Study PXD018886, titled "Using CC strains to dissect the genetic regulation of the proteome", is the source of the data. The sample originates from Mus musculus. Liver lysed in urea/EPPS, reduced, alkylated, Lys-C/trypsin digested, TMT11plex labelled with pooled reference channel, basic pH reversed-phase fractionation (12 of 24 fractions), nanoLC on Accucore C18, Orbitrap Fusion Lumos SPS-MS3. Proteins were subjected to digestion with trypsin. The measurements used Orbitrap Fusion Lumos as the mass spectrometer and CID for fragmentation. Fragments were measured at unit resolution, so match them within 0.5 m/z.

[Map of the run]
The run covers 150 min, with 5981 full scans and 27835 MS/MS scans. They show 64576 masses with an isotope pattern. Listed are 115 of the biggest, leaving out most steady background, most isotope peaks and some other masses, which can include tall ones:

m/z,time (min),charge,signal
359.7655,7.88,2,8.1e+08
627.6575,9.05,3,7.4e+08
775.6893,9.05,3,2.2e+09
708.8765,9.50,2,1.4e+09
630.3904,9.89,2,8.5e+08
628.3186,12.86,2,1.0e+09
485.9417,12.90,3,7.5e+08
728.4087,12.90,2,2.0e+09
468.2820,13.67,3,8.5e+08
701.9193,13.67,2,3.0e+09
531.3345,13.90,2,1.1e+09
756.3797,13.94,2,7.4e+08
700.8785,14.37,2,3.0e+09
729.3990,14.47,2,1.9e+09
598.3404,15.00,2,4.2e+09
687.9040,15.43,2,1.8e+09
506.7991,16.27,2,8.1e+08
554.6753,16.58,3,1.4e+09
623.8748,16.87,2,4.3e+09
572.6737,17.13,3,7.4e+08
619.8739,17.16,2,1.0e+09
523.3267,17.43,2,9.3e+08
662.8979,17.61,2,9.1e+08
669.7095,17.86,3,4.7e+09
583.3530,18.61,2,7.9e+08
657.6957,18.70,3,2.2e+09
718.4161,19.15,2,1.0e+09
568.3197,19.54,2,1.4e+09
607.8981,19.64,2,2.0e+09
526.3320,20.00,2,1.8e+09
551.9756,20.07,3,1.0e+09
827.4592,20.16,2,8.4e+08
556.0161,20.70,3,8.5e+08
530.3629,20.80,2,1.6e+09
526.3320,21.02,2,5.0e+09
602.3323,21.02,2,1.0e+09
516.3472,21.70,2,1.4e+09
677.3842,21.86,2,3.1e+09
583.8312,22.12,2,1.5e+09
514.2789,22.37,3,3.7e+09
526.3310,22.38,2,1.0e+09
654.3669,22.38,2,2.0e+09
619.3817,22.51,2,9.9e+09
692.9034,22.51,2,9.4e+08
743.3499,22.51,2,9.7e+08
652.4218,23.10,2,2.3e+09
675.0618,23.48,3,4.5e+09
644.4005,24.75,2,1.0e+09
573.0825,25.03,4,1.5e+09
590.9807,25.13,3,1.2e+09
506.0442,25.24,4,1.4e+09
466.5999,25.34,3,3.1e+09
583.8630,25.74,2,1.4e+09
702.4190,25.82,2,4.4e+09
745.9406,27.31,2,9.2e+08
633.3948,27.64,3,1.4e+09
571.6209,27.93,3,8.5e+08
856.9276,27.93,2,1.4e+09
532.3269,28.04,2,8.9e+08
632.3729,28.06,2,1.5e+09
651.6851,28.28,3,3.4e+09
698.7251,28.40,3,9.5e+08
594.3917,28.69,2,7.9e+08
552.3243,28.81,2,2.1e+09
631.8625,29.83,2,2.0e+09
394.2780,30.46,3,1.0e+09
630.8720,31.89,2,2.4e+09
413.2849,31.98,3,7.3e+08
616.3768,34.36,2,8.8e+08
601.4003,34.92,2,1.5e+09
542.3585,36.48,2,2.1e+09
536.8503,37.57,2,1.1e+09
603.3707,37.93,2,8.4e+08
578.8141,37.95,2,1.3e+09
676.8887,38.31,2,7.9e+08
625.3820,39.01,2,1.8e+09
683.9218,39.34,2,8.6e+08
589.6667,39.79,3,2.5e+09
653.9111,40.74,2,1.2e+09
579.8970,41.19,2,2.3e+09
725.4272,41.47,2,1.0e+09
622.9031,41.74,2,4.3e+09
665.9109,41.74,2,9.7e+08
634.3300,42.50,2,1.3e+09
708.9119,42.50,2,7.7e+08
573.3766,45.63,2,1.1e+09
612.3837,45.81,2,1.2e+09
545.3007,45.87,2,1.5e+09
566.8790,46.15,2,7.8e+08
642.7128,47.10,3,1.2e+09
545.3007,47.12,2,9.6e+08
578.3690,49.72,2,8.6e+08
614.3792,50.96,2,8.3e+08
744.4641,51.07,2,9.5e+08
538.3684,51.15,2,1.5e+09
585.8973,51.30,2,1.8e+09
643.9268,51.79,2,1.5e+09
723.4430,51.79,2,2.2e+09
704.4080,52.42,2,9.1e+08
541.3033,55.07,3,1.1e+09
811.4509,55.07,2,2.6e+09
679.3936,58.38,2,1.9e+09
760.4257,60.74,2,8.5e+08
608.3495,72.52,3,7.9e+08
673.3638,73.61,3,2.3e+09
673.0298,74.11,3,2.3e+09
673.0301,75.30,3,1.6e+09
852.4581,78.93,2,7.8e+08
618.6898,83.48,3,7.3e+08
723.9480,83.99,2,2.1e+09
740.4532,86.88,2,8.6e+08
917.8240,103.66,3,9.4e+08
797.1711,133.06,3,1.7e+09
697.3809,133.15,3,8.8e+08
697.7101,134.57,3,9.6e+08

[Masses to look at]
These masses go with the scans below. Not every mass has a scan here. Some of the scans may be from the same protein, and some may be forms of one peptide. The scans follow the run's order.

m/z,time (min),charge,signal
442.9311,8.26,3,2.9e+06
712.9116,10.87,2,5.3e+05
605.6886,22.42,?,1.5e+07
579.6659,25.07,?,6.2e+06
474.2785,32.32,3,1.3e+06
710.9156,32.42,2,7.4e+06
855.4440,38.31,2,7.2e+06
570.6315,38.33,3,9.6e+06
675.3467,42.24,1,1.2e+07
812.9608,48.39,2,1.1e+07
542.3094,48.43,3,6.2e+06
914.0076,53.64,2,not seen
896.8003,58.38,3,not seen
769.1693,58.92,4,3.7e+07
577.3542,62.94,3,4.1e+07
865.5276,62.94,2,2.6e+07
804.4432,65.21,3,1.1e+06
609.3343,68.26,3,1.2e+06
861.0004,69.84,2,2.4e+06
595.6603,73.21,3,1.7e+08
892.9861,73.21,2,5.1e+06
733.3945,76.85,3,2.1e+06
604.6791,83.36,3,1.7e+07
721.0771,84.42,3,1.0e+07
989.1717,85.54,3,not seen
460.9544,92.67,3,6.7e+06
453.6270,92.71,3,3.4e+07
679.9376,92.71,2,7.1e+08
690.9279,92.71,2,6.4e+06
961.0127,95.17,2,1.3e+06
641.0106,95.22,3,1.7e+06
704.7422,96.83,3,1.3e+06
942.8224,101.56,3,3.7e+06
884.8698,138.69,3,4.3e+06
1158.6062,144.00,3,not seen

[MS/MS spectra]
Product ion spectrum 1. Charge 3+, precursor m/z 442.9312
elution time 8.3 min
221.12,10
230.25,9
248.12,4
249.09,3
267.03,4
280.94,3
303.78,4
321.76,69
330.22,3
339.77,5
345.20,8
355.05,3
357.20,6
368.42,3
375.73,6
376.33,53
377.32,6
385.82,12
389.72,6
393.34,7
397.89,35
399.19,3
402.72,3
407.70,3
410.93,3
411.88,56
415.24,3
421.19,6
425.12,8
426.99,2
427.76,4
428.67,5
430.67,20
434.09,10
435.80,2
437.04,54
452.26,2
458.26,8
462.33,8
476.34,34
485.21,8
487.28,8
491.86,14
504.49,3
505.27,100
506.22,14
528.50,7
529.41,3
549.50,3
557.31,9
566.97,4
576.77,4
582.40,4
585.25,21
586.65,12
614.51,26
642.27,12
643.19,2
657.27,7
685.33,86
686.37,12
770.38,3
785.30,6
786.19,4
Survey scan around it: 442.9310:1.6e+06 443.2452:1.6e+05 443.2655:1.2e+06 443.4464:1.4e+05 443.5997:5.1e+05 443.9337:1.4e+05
Fragment annotation: [(321.76, "y3(2+)"), (345.20, "b1"), (357.20, "y4(2+)"), (376.33, "y1"), (377.32, "y1 13C"), (385.82, "y5(2+)"), (411.88, "b6(2+)"), (437.04, "prec-18(3+)"), (458.26, "b2"), (476.34, "b7(2+)"), (487.28, "y2-18"), (491.86, "y7(2+)"), (505.27, "y2"), (506.22, "y2 13C"), (557.31, "b3"), (642.27, "y3"), (643.19, "y3 13C"), (685.33, "b5"), (686.37, "b5 13C"), (770.38, "y5")]
Proposed peptide: (tmt)-DIVGAHEK(tmt)
Estimated confidence: 0.99
Source protein: Kynureninase (Kynu, Q9CXF0)

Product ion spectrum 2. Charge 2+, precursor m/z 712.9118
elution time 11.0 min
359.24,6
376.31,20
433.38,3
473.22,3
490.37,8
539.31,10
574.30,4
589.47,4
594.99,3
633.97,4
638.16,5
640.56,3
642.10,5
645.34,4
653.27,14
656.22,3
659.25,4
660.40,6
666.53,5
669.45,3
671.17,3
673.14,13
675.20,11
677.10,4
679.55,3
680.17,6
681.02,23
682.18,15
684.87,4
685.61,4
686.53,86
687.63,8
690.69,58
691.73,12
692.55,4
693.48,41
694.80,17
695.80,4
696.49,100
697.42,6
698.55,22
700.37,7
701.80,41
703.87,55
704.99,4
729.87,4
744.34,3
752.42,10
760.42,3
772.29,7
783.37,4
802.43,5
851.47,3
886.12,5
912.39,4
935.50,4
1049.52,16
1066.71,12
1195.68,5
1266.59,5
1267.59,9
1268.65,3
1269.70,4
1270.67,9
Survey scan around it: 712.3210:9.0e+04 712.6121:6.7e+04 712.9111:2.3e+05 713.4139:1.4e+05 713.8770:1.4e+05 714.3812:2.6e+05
Fragment annotation: [(376.31, "y1"), (433.38, "y2"), (490.37, "y3"), (574.30, "b4"), (645.34, "a5"), (653.27, "y4"), (656.22, "b5-17"), (673.14, "b5"), (703.87, "prec-18(2+)"), (752.42, "y5"), (772.29, "b6"), (851.47, "y6"), (1049.52, "b9"), (1066.71, "y9")]
Proposed peptide: (tmt)-Q(deam)GGTVVYGGK(tmt)
Estimated confidence: 0.99
Source protein: Alpha-aminoadipic semialdehyde dehydrogenase (Aldh7a1, Q9DBF1)

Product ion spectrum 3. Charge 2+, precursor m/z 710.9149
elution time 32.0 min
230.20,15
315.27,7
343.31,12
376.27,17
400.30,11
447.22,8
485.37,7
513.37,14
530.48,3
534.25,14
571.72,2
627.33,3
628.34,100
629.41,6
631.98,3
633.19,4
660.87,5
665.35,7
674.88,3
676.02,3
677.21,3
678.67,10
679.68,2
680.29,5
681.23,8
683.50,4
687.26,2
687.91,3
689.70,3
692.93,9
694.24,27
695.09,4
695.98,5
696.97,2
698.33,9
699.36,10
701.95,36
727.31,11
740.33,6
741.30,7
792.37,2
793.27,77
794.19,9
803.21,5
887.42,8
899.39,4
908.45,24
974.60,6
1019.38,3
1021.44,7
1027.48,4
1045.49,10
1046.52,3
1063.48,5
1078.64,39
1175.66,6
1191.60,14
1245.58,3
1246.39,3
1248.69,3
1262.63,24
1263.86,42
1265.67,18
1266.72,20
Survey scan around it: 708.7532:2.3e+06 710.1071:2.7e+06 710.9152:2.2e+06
Fragment annotation: [(315.27, "a1"), (343.31, "b1"), (376.27, "y1"), (400.30, "b2"), (447.22, "y2"), (485.37, "a3"), (513.37, "b3"), (534.25, "y3"), (628.34, "b4"), (629.41, "b4 13C"), (694.24, "y4"), (695.09, "y4 13C"), (699.36, "a5"), (701.95, "prec-18(2+)"), (727.31, "b5"), (793.27, "y5"), (794.19, "y5 13C"), (887.42, "b6"), (908.45, "y6"), (974.60, "b7"), (1021.44, "y7"), (1027.48, "b8-18"), (1045.49, "b8"), (1046.52, "b8 13C"), (1078.64, "y8")]
Proposed peptide: (tmt)-LGLDVC(cam)SAK(tmt)
Estimated confidence: 0.99
Source protein: Trans-L-3-hydroxyproline dehydratase (L3hypdh, Q9CXA2)

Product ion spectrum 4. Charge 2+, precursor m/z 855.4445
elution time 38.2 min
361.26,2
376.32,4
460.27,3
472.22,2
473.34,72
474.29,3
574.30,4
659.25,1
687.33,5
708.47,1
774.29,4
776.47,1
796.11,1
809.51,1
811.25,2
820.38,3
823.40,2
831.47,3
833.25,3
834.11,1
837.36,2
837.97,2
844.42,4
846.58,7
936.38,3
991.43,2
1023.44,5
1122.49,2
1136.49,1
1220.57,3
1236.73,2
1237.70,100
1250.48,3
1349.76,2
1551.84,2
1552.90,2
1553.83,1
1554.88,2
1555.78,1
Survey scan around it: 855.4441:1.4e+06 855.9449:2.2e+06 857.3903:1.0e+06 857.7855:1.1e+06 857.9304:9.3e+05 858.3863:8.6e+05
Fragment annotation: [(361.26, "b1"), (376.32, "y1"), (460.27, "b2"), (473.34, "y2"), (474.29, "y2 13C"), (574.30, "b3"), (687.33, "b4"), (774.29, "b5"), (831.47, "b6"), (846.58, "prec-18(2+)"), (936.38, "y6"), (991.43, "b7"), (1023.44, "y7"), (1122.49, "b8"), (1220.57, "b9-17"), (1237.70, "b9"), (1250.48, "y9")]
Proposed peptide: (tmt)-MVNLSGC(cam)MDPK(tmt)
Estimated confidence: 0.99
Source protein: Ubiquitin-like modifier-activating enzyme ATG7 (Atg7, Q9D906)

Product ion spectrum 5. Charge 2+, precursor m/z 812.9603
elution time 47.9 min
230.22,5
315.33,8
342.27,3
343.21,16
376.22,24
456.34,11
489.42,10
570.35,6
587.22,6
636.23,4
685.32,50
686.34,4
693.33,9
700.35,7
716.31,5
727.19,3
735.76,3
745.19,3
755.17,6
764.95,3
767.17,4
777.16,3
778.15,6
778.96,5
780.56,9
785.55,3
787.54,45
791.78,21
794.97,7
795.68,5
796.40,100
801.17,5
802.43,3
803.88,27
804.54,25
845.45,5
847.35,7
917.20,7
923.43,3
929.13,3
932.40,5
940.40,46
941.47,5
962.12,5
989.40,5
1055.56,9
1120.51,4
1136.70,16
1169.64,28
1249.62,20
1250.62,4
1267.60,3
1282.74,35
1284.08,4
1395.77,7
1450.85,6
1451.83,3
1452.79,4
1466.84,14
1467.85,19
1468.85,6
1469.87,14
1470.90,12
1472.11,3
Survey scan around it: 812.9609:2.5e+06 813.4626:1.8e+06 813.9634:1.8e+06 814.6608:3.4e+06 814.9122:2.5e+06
Fragment annotation: [(315.33, "a1"), (343.21, "b1"), (376.22, "y1"), (456.34, "b2"), (489.42, "y2"), (570.35, "b3"), (636.23, "y3"), (685.32, "b4"), (686.34, "b4 13C"), (693.33, "y4"), (780.56, "y5"), (803.88, "prec-18(2+)"), (845.45, "b5"), (923.43, "y6-17"), (932.40, "b6"), (940.40, "y6"), (941.47, "y6 13C"), (989.40, "b7"), (1055.56, "y7"), (1136.70, "b8"), (1169.64, "y8"), (1249.62, "b9"), (1250.62, "b9 13C"), (1282.74, "y9")]
Proposed peptide: (tmt)-IINDC(cam)SGFIK(tmt)
Estimated confidence: 0.99
Source protein: Long-chain-fatty-acid--CoA ligase 1 (Acsl1, P41216)

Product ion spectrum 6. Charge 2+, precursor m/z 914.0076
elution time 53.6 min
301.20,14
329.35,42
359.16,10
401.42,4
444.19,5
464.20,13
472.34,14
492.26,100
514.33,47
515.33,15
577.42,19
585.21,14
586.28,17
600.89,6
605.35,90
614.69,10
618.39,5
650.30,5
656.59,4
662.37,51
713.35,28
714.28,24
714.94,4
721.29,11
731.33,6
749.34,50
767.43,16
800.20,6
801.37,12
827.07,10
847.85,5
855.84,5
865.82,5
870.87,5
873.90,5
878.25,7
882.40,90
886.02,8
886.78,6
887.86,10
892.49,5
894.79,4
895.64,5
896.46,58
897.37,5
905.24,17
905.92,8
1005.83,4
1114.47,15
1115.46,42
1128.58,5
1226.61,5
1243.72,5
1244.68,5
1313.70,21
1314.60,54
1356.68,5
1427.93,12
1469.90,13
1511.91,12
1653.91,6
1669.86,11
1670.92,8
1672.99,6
Fragment annotation: [(359.16, "b1"), (444.19, "a2"), (472.34, "b2"), (514.33, "y4"), (515.33, "y4 13C"), (585.21, "b3"), (713.35, "b4"), (905.24, "prec-18(2+)"), (1114.47, "y10"), (1313.70, "b10")]
Proposed peptide: (tmt)-ELLQPSSTLDIPER
Estimated confidence: 0.90
Source protein: Transmembrane protein 132E (Tmem132e, Q6IEE6)

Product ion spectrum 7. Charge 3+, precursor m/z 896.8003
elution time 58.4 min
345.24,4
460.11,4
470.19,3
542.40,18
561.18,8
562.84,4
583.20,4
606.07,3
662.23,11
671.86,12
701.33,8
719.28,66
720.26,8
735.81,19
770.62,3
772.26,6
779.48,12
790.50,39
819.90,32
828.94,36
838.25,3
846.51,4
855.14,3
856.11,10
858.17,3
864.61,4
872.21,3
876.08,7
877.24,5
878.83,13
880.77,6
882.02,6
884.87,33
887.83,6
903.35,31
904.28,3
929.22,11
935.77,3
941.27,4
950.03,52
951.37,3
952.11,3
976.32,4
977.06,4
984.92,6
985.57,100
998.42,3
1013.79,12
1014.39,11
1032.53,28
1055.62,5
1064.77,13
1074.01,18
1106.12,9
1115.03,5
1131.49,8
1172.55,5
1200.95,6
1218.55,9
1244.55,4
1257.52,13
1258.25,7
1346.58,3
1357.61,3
Fragment annotation: [(345.24, "y3"), (460.11, "y4"), (542.40, "b3"), (561.18, "y5"), (562.84, "b8(2+)"), (662.23, "y6"), (671.86, "b10(2+)"), (701.33, "y7-18"), (719.28, "y7"), (720.26, "y7 13C"), (735.81, "b11(2+)"), (772.26, "y8-18"), (779.48, "b12(2+)"), (790.50, "y8"), (819.90, "b13-18(2+)"), (828.94, "b13(2+)"), (884.87, "b14-18(2+) or b14-17(2+)"), (903.35, "y9"), (904.28, "y9 13C"), (950.03, "b15(2+)"), (985.57, "b16(2+)"), (1013.79, "b17(2+)"), (1032.53, "y10"), (1064.77, "b18(2+)"), (1074.01, "y20(2+)"), (1106.12, "b19-18(2+)"), (1115.03, "b19(2+)"), (1131.49, "y11"), (1172.55, "b20(2+)"), (1200.95, "b21(2+)"), (1218.55, "y12"), (1257.52, "b22(2+)"), (1346.58, "y13")]
Proposed peptide: ALK(tmt)PPC(cam)DLSMQSVEIAGTTDGIR
Estimated confidence: 0.99
Source protein: Long-chain-fatty-acid--CoA ligase 1 (Acsl1, P41216)

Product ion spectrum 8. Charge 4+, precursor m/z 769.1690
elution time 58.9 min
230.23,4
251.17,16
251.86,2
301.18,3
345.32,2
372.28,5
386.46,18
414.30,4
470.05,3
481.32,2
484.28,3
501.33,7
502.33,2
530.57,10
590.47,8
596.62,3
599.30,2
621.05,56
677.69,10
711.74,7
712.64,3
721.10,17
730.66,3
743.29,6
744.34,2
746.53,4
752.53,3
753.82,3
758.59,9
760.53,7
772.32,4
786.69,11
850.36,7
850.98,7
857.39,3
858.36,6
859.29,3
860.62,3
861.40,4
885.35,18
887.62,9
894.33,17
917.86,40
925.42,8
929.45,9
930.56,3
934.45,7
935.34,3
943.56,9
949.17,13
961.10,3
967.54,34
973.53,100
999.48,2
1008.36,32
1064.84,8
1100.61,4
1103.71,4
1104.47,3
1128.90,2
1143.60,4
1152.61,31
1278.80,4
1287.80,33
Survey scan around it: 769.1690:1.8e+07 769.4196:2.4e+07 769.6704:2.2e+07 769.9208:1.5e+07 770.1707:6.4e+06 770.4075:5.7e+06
Fragment annotation: [(251.17, "y4(2+)"), (301.18, "b1"), (386.46, "b3(2+)"), (414.30, "b2"), (484.28, "y4-17"), (501.33, "y4"), (502.33, "y4 13C"), (530.57, "y10(2+)"), (599.30, "y5-17"), (621.05, "b7(2+)"), (677.69, "b8(2+)"), (721.10, "b9(2+)"), (786.69, "b10(2+)"), (857.39, "y8-18"), (885.35, "b12-18(2+) or b12-17(2+)"), (887.62, "y22(3+)"), (894.33, "b12(2+)"), (917.86, "y17(2+)"), (925.42, "y23(3+)"), (929.45, "y9-17"), (930.56, "y9-17 13C"), (943.56, "b13(2+)"), (967.54, "b23(3+)"), (1008.36, "b14(2+)"), (1064.84, "b15(2+)"), (1103.71, "y20(2+)"), (1128.90, "b17(2+)"), (1287.80, "y12")]
Proposed peptide: (tmt)-ALK(tmt)PPC(cam)DLSMQSVEIAGTTDGIRR
Estimated confidence: 0.99
Source protein: Long-chain-fatty-acid--CoA ligase 1 (Acsl1, P41216)

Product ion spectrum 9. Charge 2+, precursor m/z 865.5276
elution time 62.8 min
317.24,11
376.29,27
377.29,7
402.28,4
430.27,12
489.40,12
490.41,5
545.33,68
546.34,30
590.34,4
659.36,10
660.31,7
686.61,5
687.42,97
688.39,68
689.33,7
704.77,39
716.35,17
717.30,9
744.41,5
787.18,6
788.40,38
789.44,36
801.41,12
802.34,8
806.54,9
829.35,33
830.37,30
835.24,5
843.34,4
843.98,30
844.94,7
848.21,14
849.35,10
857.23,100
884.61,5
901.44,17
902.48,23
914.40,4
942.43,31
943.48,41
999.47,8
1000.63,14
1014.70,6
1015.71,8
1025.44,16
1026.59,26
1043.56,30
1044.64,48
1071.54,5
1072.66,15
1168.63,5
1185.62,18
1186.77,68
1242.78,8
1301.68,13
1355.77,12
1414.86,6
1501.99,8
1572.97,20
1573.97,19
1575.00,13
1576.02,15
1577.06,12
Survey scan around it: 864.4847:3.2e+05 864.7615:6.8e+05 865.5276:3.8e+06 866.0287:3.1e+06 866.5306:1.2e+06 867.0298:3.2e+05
Fragment annotation: [(317.24, "b1"), (376.29, "y1"), (377.29, "y1 13C"), (402.28, "a2"), (430.27, "b2"), (489.40, "y2"), (490.41, "y2 13C"), (545.33, "b3"), (546.34, "b3 13C"), (590.34, "y3"), (659.36, "b4"), (687.42, "y4"), (716.35, "b5"), (717.30, "b5 13C"), (788.40, "y5"), (801.41, "a6"), (829.35, "b6"), (884.61, "y6-17"), (901.44, "y6"), (914.40, "a7"), (942.43, "b7"), (1014.70, "y7"), (1025.44, "b8-18"), (1026.59, "b8-17"), (1043.56, "b8"), (1071.54, "y8"), (1168.63, "y9-17"), (1185.62, "y9")]
Proposed peptide: (tmt)-SIDNGLLTPTLK(tmt)
Estimated confidence: 0.99
Source protein: Long-chain-fatty-acid--CoA ligase 1 (Acsl1, P41216)

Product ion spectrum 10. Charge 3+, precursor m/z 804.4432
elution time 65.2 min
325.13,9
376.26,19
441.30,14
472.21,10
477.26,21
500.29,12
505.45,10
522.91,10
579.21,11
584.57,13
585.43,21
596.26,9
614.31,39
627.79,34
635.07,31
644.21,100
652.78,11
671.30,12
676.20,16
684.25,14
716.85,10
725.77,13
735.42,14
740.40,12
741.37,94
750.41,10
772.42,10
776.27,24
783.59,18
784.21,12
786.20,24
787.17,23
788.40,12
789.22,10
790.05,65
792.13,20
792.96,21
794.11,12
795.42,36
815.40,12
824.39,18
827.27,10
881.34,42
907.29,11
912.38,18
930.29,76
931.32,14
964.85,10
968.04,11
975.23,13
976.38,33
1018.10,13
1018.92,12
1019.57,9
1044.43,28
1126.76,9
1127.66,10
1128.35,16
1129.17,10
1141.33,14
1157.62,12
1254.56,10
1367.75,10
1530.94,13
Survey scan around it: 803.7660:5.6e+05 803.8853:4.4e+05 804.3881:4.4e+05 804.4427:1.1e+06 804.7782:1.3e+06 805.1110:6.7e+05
Fragment annotation: [(376.26, "y1"), (441.30, "y6(2+)"), (472.21, "a3"), (477.26, "y2"), (500.29, "b3"), (522.91, "y7(2+)"), (579.21, "y8(2+) or b4-18"), (596.26, "y3-18"), (614.31, "y3"), (627.79, "b9(2+)"), (676.20, "y15(3+)"), (741.37, "y11(2+)"), (790.05, "y12-18(2+)"), (815.40, "b5"), (824.39, "y5"), (881.34, "y6"), (912.38, "b6-18"), (930.29, "b6"), (931.32, "b6 13C"), (968.04, "b15(2+)"), (1044.43, "y7"), (1141.33, "b8"), (1157.62, "y8"), (1254.56, "b9"), (1367.75, "b10 or y10-17")]
Proposed peptide: (tmt)-VGNPW(diox)DPNILYGPLHTK(tmt)
Estimated confidence: 0.85
Source protein: Alpha-aminoadipic semialdehyde dehydrogenase (Aldh7a1, Q9DBF1)

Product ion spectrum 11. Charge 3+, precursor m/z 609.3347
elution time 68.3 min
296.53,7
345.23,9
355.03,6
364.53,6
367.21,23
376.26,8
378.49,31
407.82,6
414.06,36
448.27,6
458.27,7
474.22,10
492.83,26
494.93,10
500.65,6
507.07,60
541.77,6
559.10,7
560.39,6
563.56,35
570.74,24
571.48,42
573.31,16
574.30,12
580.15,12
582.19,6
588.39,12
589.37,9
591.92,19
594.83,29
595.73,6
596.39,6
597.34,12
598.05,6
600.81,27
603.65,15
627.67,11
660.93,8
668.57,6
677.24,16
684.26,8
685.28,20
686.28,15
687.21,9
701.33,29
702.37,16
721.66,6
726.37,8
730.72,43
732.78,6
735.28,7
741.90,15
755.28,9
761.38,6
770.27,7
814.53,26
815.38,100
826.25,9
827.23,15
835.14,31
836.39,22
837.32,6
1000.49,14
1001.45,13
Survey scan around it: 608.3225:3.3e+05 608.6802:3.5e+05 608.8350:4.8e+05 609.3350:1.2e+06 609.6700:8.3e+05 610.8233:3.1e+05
Fragment annotation: [(345.23, "y3"), (367.21, "b1"), (378.49, "b4(2+)"), (407.82, "y7(2+)"), (414.06, "b5(2+)"), (458.27, "y4"), (507.07, "b6(2+)"), (563.56, "b7(2+)"), (573.31, "y5"), (603.65, "prec-18(3+)"), (685.28, "b9(2+)"), (701.33, "y6"), (702.37, "y6 13C"), (730.72, "y12(2+)"), (755.28, "b4"), (814.53, "y7"), (1000.49, "y8")]
Proposed peptide: (tmt)-HPQYAWLQDLGLR
Estimated confidence: 0.99
Source protein: Alpha-aminoadipic semialdehyde dehydrogenase (Aldh7a1, Q9DBF1)

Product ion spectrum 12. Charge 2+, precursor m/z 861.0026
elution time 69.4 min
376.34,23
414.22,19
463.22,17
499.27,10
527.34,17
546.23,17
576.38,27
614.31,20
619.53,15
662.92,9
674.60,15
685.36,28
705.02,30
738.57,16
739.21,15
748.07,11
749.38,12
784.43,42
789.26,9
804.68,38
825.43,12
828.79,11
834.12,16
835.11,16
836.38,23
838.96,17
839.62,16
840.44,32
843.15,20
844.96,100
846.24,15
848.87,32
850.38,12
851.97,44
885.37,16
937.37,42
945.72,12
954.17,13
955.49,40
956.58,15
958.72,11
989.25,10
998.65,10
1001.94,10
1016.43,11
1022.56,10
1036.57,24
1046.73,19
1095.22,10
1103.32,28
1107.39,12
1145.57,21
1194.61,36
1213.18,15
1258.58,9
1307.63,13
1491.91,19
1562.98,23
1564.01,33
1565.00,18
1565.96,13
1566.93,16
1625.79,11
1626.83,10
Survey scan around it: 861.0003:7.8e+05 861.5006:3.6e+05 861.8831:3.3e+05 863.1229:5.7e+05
Fragment annotation: [(376.34, "y1"), (414.22, "b2"), (463.22, "y2"), (499.27, "a3"), (527.34, "b3"), (576.38, "y3"), (614.31, "b4"), (685.36, "b5"), (784.43, "b6"), (836.38, "y5"), (851.97, "prec-18(2+)"), (885.37, "b7"), (937.37, "y6"), (1016.43, "b8"), (1036.57, "y7"), (1145.57, "b9"), (1194.61, "y9"), (1258.58, "b10"), (1307.63, "y10")]
Proposed peptide: (tmt)-PSISAVTMELSK(tmt)
Estimated confidence: 0.99
Source protein: COMM domain-containing protein 9 (Commd9, Q8K2Q0)

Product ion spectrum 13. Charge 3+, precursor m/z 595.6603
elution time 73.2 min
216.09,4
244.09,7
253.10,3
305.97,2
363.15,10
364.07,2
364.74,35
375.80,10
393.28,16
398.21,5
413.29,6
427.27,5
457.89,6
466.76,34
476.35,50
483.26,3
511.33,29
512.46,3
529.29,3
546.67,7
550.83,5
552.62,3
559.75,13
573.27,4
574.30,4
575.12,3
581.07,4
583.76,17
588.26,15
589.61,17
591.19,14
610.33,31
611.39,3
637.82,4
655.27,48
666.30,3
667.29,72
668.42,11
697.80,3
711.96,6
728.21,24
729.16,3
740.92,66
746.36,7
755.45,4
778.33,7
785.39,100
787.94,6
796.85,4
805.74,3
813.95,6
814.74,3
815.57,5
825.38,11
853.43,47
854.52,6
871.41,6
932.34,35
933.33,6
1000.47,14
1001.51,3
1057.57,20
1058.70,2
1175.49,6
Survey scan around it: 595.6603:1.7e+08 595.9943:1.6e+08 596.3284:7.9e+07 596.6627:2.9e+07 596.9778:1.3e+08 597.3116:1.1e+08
Fragment annotation: [(363.15, "y3"), (364.07, "y3 13C"), (364.74, "y6(2+)"), (393.28, "y7(2+)"), (398.21, "b2"), (466.76, "y8(2+)"), (476.35, "y4"), (483.26, "a3"), (511.33, "b3"), (512.46, "b3 13C"), (529.29, "b8(2+)"), (559.75, "y9(2+)"), (573.27, "y5-18"), (588.26, "y10(2+)"), (589.61, "prec-18(3+)"), (591.19, "y5"), (610.33, "b4"), (611.39, "b4 13C"), (637.82, "y11(2+)"), (655.27, "b10(2+)"), (667.29, "b5"), (668.42, "b5 13C"), (711.96, "b11(2+)"), (728.21, "y6"), (729.16, "y6 13C"), (746.36, "b12-18(2+)"), (755.45, "b12(2+)"), (785.39, "y7"), (796.85, "b13-18(2+)"), (825.38, "a6"), (853.43, "b6"), (854.52, "b6 13C"), (932.34, "y8"), (933.33, "y8 13C"), (1000.47, "b7"), (1001.51, "b7 13C"), (1057.57, "b8"), (1058.70, "b8 13C"), (1175.49, "y10")]
Proposed peptide: (tmt)-PALVGWFGHDLSTR
Estimated confidence: 0.99
Source protein: Kynureninase (Kynu, Q9CXF0)

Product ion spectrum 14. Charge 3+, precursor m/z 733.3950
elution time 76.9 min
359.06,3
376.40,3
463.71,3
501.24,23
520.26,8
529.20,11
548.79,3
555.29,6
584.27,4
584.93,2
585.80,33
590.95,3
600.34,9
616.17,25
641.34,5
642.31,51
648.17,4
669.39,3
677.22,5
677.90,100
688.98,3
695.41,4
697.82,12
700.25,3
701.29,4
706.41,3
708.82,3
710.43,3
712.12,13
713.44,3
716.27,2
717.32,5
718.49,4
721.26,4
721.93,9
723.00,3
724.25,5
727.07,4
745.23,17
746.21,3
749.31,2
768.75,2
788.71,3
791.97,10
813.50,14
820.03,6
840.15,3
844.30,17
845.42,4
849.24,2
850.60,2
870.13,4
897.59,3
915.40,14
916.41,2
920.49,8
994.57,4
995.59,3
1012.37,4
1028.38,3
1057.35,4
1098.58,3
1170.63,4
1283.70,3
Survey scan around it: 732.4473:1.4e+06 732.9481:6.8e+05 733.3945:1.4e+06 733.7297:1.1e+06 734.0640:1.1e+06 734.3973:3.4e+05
Fragment annotation: [(359.06, "b1"), (501.24, "y4"), (529.20, "b8(2+)"), (585.80, "b9(2+)"), (600.34, "b3"), (616.17, "y5"), (642.31, "b10(2+)"), (677.90, "b11(2+)"), (745.23, "y6"), (746.21, "y6 13C"), (791.97, "b13(2+)"), (844.30, "y7"), (845.42, "y7 13C"), (915.40, "y8"), (916.41, "y8 13C"), (920.49, "y17(2+)"), (1028.38, "y9"), (1170.63, "b9"), (1283.70, "b10")]
Proposed peptide: (tmt)-EQIPAGTMLLAVEDPQTR
Estimated confidence: 0.99
Source protein: L-fucose kinase (Fcsk, Q7TMC8)

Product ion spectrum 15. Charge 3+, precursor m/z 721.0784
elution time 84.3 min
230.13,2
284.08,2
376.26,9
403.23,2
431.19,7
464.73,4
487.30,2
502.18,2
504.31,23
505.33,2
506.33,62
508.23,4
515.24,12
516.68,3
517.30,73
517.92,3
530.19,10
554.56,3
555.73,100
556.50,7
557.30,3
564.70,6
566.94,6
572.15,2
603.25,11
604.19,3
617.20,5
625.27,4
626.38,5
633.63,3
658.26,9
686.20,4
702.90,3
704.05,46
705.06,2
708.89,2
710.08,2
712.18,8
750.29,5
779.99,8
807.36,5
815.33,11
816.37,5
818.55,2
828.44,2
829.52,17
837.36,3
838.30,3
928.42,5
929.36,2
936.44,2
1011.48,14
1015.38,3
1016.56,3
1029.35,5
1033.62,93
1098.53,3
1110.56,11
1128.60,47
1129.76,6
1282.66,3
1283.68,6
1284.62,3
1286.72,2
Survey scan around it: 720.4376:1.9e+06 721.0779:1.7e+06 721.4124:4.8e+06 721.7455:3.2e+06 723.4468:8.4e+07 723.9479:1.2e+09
Fragment annotation: [(376.26, "y1"), (504.31, "y2"), (505.33, "y2 13C"), (506.33, "b7-18(2+)"), (515.24, "b7(2+)"), (517.30, "y7(2+)"), (555.73, "b8-18(2+)"), (566.94, "y8(2+)"), (603.25, "y3"), (604.19, "y3 13C"), (658.26, "a4"), (779.99, "b12(2+)"), (807.36, "y5"), (815.33, "b5"), (816.37, "b5 13C"), (829.52, "b13(2+)"), (928.42, "b6"), (929.36, "b6 13C"), (936.44, "y6"), (1011.48, "b7-18"), (1033.62, "y7"), (1110.56, "b8-18"), (1128.60, "b8"), (1129.76, "b8 13C")]
Proposed peptide: (tmt)-VEVEEITVPEGFVQK(tmt)
Estimated confidence: 0.99
Source protein: L-fucose kinase (Fcsk, Q7TMC8)

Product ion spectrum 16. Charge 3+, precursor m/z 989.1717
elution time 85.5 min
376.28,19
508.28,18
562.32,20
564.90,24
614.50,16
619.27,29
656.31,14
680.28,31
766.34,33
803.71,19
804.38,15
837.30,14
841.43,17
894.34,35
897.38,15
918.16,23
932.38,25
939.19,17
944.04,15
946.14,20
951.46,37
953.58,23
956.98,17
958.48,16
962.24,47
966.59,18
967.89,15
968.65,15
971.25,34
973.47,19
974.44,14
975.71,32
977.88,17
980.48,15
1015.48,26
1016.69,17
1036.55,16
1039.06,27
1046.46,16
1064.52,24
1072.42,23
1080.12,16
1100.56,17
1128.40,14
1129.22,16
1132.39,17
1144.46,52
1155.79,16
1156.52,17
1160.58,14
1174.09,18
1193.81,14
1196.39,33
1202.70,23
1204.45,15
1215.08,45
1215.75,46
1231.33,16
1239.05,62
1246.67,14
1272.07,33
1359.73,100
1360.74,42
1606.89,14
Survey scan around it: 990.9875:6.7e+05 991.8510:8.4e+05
Fragment annotation: [(376.28, "y1"), (562.32, "y3"), (619.27, "y4"), (680.28, "b11(2+)"), (766.34, "y5"), (803.71, "y15(2+)"), (837.30, "y6"), (894.34, "y7"), (951.46, "y8"), (1015.48, "b8-18 or y19-18(2+)"), (1036.55, "b19(2+)"), (1046.46, "y9-18"), (1064.52, "y9"), (1100.56, "b21(2+)"), (1132.39, "b9"), (1174.09, "b22(2+)"), (1202.70, "b23(2+)"), (1231.33, "b24(2+)"), (1239.05, "y23(2+)"), (1246.67, "y11-18 or b10"), (1359.73, "b11"), (1360.74, "b11 13C"), (1606.89, "y15")]
Proposed peptide: (tmt)-GSDC(cam)GIVN(deam)VNIPTSGAEIGGAFGGEK(tmt)
Estimated confidence: 0.70
Alternative assignments: (tmt)-GSDC(cam)GIVNVN(deam)IPTSGAEIGGAFGGEK(tmt) 0.25
The site of the modification is ambiguous.
Source protein: Alpha-aminoadipic semialdehyde dehydrogenase (Aldh7a1, Q9DBF1)

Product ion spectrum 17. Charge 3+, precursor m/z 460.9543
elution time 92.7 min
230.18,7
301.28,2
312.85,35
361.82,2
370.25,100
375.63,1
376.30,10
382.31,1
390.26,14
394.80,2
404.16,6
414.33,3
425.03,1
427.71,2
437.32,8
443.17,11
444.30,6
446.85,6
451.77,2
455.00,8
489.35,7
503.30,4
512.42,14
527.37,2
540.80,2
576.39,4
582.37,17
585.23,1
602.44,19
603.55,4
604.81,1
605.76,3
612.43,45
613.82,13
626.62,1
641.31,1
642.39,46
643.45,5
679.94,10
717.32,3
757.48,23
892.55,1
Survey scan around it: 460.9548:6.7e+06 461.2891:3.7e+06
Fragment annotation: [(301.28, "b1"), (312.85, "b4-18(2+)"), (370.25, "y4(2+)"), (376.30, "y1"), (390.26, "b5(2+)"), (414.33, "b2"), (427.71, "y5(2+)"), (446.85, "b6(2+)"), (455.00, "prec-18(3+)"), (489.35, "y2"), (503.30, "b7(2+)"), (527.37, "b3"), (602.44, "y3"), (603.55, "y3 13C"), (642.39, "b4"), (643.45, "b4 13C"), (892.55, "b6")]
Proposed peptide: (tmt)-AILDDLLK(tmt) and a sodium ion in place of a proton (+21.982 Da), position not fixed by the fragments
Estimated confidence: 0.90
Source protein: Long-chain-fatty-acid--CoA ligase 1 (Acsl1, P41216)

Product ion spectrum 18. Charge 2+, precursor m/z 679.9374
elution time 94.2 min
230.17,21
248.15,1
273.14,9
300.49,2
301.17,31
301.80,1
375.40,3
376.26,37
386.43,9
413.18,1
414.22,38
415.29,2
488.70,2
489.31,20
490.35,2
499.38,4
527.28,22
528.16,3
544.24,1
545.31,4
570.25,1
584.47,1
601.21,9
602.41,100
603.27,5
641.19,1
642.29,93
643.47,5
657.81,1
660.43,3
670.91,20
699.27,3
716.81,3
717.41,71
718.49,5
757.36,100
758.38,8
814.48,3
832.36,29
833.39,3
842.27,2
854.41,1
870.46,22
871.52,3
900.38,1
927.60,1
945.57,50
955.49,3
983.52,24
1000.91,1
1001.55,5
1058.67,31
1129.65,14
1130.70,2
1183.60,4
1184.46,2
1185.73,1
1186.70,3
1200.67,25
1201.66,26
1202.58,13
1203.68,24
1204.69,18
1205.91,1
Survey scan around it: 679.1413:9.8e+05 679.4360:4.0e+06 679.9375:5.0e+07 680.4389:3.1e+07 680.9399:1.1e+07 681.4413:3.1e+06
Against scan 17, this peptide measures about 21.98 Da lighter. The peaks in common include that scan's b1, b2, b3, b4, y1, y2 and y3. Shifted by that mass: that scan's b6 to 870.46.
Fragment annotation: [(273.14, "a1"), (301.17, "b1"), (376.26, "y1"), (414.22, "b2"), (415.29, "b2 13C"), (489.31, "y2"), (490.35, "y2 13C"), (499.38, "a3"), (527.28, "b3"), (528.16, "b3 13C"), (602.41, "y3"), (603.27, "y3 13C"), (642.29, "b4"), (643.47, "b4 13C"), (670.91, "prec-18(2+)"), (717.41, "y4"), (718.49, "y4 13C"), (757.36, "b5"), (758.38, "b5 13C"), (814.48, "y5-18"), (832.36, "y5"), (833.39, "y5 13C"), (870.46, "b6"), (871.52, "b6 13C"), (945.57, "y6"), (955.49, "a7"), (983.52, "b7"), (1058.67, "y7")]
Proposed peptide: (tmt)-AILDDLLK(tmt)
Estimated confidence: 0.99
Source protein: Long-chain-fatty-acid--CoA ligase 1 (Acsl1, P41216)

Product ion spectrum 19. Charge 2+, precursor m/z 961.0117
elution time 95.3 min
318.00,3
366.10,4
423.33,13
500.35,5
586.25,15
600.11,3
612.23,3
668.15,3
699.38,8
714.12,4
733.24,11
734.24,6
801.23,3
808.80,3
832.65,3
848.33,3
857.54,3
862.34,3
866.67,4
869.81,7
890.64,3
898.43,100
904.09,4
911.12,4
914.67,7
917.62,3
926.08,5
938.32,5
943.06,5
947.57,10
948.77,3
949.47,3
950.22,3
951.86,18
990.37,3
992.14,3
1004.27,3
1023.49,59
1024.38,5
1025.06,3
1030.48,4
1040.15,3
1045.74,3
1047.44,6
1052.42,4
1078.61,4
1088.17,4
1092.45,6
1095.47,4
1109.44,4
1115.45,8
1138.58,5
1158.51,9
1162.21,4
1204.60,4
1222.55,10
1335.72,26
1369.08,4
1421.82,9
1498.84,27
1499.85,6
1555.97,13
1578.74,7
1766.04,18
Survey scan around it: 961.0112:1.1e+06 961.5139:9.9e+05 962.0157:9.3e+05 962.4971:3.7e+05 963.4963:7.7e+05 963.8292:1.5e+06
Fragment annotation: [(366.10, "y3"), (423.33, "y4"), (500.35, "b3"), (586.25, "y5"), (699.38, "y6"), (898.43, "b6"), (951.86, "prec-18(2+)"), (1023.49, "y9"), (1024.38, "y9 13C"), (1092.45, "b8-17"), (1109.44, "b8"), (1138.58, "y10"), (1204.60, "b9-18"), (1222.55, "b9"), (1335.72, "b10"), (1421.82, "y12"), (1498.84, "b11"), (1499.85, "b11 13C"), (1555.97, "b12"), (1766.04, "b14")]
Proposed peptide: (tmt)-VGNPWDPNILYGPLH
Estimated confidence: 0.99
Source protein: Alpha-aminoadipic semialdehyde dehydrogenase (Aldh7a1, Q9DBF1)

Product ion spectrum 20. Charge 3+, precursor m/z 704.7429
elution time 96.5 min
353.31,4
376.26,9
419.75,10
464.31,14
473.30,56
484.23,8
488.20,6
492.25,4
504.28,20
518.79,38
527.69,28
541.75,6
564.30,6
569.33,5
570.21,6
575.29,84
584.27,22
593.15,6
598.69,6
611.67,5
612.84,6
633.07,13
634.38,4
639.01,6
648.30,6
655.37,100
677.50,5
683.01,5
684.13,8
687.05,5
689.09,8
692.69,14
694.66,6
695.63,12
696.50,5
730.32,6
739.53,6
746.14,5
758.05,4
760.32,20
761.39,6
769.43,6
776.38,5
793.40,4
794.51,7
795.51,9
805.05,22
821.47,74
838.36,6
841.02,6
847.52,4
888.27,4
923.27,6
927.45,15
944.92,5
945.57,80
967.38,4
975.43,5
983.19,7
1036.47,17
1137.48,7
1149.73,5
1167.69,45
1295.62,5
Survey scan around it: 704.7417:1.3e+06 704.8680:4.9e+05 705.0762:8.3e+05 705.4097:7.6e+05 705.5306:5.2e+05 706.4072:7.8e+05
Fragment annotation: [(376.26, "y1"), (419.75, "b6(2+)"), (473.30, "y6(2+)"), (484.23, "b7(2+)"), (504.28, "y2"), (518.79, "b8-18(2+)"), (527.69, "b8(2+)"), (575.29, "y3"), (584.27, "b9(2+)"), (633.07, "b10(2+)"), (739.53, "b5"), (760.32, "b12-18(2+)"), (769.43, "b12(2+)"), (793.40, "y12(2+)"), (805.05, "b13(2+)"), (927.45, "y6-18"), (945.57, "y6"), (1167.69, "b9")]
Proposed peptide: (tmt)-VVVPDVESLPSWAQK(tmt)
Estimated confidence: 0.99
Source protein: Long-chain-fatty-acid--CoA ligase 1 (Acsl1, P41216)

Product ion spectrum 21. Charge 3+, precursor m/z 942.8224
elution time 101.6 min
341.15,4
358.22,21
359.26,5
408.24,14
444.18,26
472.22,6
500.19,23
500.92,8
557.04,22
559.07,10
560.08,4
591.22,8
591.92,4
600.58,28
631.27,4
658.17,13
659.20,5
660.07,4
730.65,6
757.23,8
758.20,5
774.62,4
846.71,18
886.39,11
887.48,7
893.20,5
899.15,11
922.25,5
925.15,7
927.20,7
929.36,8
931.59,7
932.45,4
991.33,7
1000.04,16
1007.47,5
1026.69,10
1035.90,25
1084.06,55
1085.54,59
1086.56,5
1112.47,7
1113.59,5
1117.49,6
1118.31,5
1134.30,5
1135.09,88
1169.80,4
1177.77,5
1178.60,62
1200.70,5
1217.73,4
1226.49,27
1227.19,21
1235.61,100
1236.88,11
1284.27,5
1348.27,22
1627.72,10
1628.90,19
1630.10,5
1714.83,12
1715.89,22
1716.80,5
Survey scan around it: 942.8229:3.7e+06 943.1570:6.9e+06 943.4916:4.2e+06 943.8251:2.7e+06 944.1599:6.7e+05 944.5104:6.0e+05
Fragment annotation: [(341.15, "y3-17"), (358.22, "y3"), (359.26, "y3 13C"), (408.24, "b5(2+)"), (444.18, "b6(2+)"), (472.22, "y4"), (500.19, "b7(2+)"), (557.04, "b8(2+)"), (559.07, "y5"), (560.08, "y5 13C"), (600.58, "b9(2+)"), (631.27, "b3"), (658.17, "y6"), (659.20, "y6 13C"), (730.65, "b11(2+)"), (757.23, "y7"), (846.71, "b13-18(2+)"), (886.39, "b6"), (887.48, "b6 13C"), (899.15, "b14(2+)"), (929.36, "y9"), (1000.04, "b16(2+)"), (1026.69, "b17-18(2+)"), (1035.90, "b17(2+)"), (1085.54, "b18(2+)"), (1112.47, "b8"), (1113.59, "b8 13C"), (1117.49, "y11"), (1118.31, "y11 13C"), (1135.09, "b19(2+)"), (1178.60, "b20(2+)"), (1226.49, "b21-18(2+) or b21-17(2+)"), (1235.61, "b21(2+)"), (1627.72, "y15"), (1714.83, "y16")]
Proposed peptide: (tmt)-HYTIAALLSPYSYSTTAVVSNPQN
Estimated confidence: 0.99
Source protein: Transthyretin (Ttr, P07309)

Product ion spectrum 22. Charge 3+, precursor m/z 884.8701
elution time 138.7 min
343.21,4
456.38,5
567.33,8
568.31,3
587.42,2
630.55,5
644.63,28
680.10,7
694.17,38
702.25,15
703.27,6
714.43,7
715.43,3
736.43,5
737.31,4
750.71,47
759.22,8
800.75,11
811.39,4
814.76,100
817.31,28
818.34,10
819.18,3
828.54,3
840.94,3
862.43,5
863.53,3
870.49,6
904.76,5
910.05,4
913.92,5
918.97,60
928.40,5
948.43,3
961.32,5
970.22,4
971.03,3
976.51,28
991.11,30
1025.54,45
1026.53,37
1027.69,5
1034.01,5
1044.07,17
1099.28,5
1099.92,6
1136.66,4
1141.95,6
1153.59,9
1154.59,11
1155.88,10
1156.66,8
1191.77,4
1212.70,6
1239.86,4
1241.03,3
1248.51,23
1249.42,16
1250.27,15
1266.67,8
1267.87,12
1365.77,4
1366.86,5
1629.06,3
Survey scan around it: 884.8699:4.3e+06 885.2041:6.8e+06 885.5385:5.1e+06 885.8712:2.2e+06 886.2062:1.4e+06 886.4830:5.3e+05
Fragment annotation: [(343.21, "b1"), (456.38, "b2"), (567.33, "y5"), (587.42, "b3"), (644.63, "b7(2+)"), (694.17, "b8(2+)"), (702.25, "b4"), (703.27, "b4 13C"), (714.43, "y6"), (715.43, "y6 13C"), (750.71, "b9(2+)"), (814.76, "b10(2+)"), (817.31, "b5"), (818.34, "b5 13C"), (918.97, "y14(2+)"), (928.40, "y8"), (970.22, "b13(2+)"), (976.51, "y15(2+)"), (1025.54, "y9"), (1026.53, "y9 13C"), (1044.07, "b14(2+)"), (1099.28, "y17(2+)"), (1153.59, "y10"), (1155.88, "y18(2+)"), (1239.86, "b18(2+)"), (1266.67, "y11"), (1365.77, "y12")]
Proposed peptide: (tmt)-LLMDDLK(tmt)VLQPTIFPVVPR
Estimated confidence: 0.99
Source protein: Long-chain-fatty-acid--CoA ligase 1 (Acsl1, P41216)

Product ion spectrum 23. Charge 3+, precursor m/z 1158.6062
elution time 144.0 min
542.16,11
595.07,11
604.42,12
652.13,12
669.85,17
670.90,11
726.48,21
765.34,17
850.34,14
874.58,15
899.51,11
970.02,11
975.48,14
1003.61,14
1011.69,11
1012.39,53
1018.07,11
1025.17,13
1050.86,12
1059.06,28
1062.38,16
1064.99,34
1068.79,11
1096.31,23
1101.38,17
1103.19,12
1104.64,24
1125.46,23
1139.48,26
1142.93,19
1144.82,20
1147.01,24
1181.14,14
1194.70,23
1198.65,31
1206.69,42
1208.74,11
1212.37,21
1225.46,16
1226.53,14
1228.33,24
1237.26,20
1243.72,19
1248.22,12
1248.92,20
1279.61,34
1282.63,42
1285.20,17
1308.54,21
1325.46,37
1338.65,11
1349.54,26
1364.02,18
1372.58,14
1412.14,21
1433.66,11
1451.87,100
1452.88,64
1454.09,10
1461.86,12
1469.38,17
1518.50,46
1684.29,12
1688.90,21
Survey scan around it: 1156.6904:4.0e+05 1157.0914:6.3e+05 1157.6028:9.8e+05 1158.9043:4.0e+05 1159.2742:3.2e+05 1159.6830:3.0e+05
Fragment annotation: [(652.13, "y6"), (726.48, "a5 or b11(2+)"), (765.34, "y7"), (899.51, "y17(2+)"), (975.48, "b16(2+)"), (1012.39, "y20(2+)"), (1068.79, "y21(2+)"), (1125.46, "b19(2+) or y22(2+)"), (1225.46, "y12"), (1226.53, "y12 13C"), (1338.65, "b10"), (1412.14, "b25(2+)"), (1451.87, "b11"), (1452.88, "b11 13C")]
Proposed peptide: (tmt)-IIAQVLEDNLLPGAIC(cam)SLVC(cam)GGADIGTTM(ox)AR
Estimated confidence: 0.90
Source protein: Alpha-aminoadipic semialdehyde dehydrogenase (Aldh7a1, Q9DBF1)

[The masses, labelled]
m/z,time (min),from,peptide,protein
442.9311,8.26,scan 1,(tmt)-DIVGAHEK(tmt),Kynu
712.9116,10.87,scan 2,(tmt)-Q(deam)GGTVVYGGK(tmt),Aldh7a1
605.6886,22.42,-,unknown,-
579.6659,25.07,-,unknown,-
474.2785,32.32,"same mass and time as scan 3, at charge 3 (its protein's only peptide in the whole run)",(tmt)-LGLDVC(cam)SAK(tmt),L3hypdh (rests on one peptide)
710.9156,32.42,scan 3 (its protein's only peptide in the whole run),(tmt)-LGLDVC(cam)SAK(tmt),L3hypdh (rests on one peptide)
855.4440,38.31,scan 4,(tmt)-MVNLSGC(cam)MDPK(tmt),Atg7
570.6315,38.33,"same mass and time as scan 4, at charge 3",(tmt)-MVNLSGC(cam)MDPK(tmt),Atg7
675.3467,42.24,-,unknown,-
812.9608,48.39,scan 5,(tmt)-IINDC(cam)SGFIK(tmt),Acsl1
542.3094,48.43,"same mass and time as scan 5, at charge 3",(tmt)-IINDC(cam)SGFIK(tmt),Acsl1
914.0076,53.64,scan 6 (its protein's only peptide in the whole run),(tmt)-ELLQPSSTLDIPER,Tmem132e (rests on one peptide)
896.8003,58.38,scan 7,ALK(tmt)PPC(cam)DLSMQSVEIAGTTDGIR,Acsl1
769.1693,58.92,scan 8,(tmt)-ALK(tmt)PPC(cam)DLSMQSVEIAGTTDGIRR,Acsl1
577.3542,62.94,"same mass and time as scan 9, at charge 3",(tmt)-SIDNGLLTPTLK(tmt),Acsl1
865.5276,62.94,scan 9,(tmt)-SIDNGLLTPTLK(tmt),Acsl1
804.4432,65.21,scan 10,(tmt)-VGNPW(diox)DPNILYGPLHTK(tmt),Aldh7a1
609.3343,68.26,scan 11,(tmt)-HPQYAWLQDLGLR,Aldh7a1
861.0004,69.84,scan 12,(tmt)-PSISAVTMELSK(tmt),Commd9
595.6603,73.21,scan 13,(tmt)-PALVGWFGHDLSTR,Kynu
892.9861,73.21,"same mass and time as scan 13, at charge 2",(tmt)-PALVGWFGHDLSTR,Kynu
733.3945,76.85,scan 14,(tmt)-EQIPAGTMLLAVEDPQTR,Fcsk
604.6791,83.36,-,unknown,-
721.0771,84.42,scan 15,(tmt)-VEVEEITVPEGFVQK(tmt),Fcsk
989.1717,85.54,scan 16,(tmt)-GSDC(cam)GIVN(deam)VNIPTSGAEIGGAFGGEK(tmt) (site uncertain),Aldh7a1
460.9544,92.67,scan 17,(tmt)-AILDDLLK(tmt) with a sodium ion in place of a proton (+21.982 Da); the site is not settled,Acsl1
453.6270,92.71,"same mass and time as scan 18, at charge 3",(tmt)-AILDDLLK(tmt),Acsl1
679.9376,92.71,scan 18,(tmt)-AILDDLLK(tmt),Acsl1
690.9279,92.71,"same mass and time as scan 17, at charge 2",(tmt)-AILDDLLK(tmt) + a sodium ion in place of a proton (+21.982 Da) (site open),Acsl1
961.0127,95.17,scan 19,(tmt)-VGNPWDPNILYGPLH,Aldh7a1
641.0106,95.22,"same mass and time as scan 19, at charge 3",(tmt)-VGNPWDPNILYGPLH,Aldh7a1
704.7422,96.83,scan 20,(tmt)-VVVPDVESLPSWAQK(tmt),Acsl1
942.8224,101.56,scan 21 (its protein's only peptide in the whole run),(tmt)-HYTIAALLSPYSYSTTAVVSNPQN,Ttr (rests on one peptide)
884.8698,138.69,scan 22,(tmt)-LLMDDLK(tmt)VLQPTIFPVVPR,Acsl1
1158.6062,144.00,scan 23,(tmt)-IIAQVLEDNLLPGAIC(cam)SLVC(cam)GGADIGTTM(ox)AR,Aldh7a1

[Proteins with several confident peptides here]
- Scans 1 and 13: 2 peptides of Kynureninase (Kynu, Q9CXF0). These scans cover residues 122-129 and 300-313 of its 464 residues.
- Scans 2, 10, 11, 16, 19 and 23: 6 peptides of Alpha-aminoadipic semialdehyde dehydrogenase (Aldh7a1, Q9DBF1). These scans cover residues 36-48, 233-263, 359-375, 391-400 and 475-500 of its 539 residues.
- Scans 5, 7, 8, 9, 17, 18, 20 and 22: 7 peptides of Long-chain-fatty-acid--CoA ligase 1 (Acsl1, P41216). These scans cover residues 50-73, 294-303, 351-369, 601-615, 634-641 and 665-676 of its 699 residues.
- Scans 14 and 15: 2 peptides of L-fucose kinase (Fcsk, Q7TMC8). These scans cover residues 36-53 and 908-922 of its 1090 residues.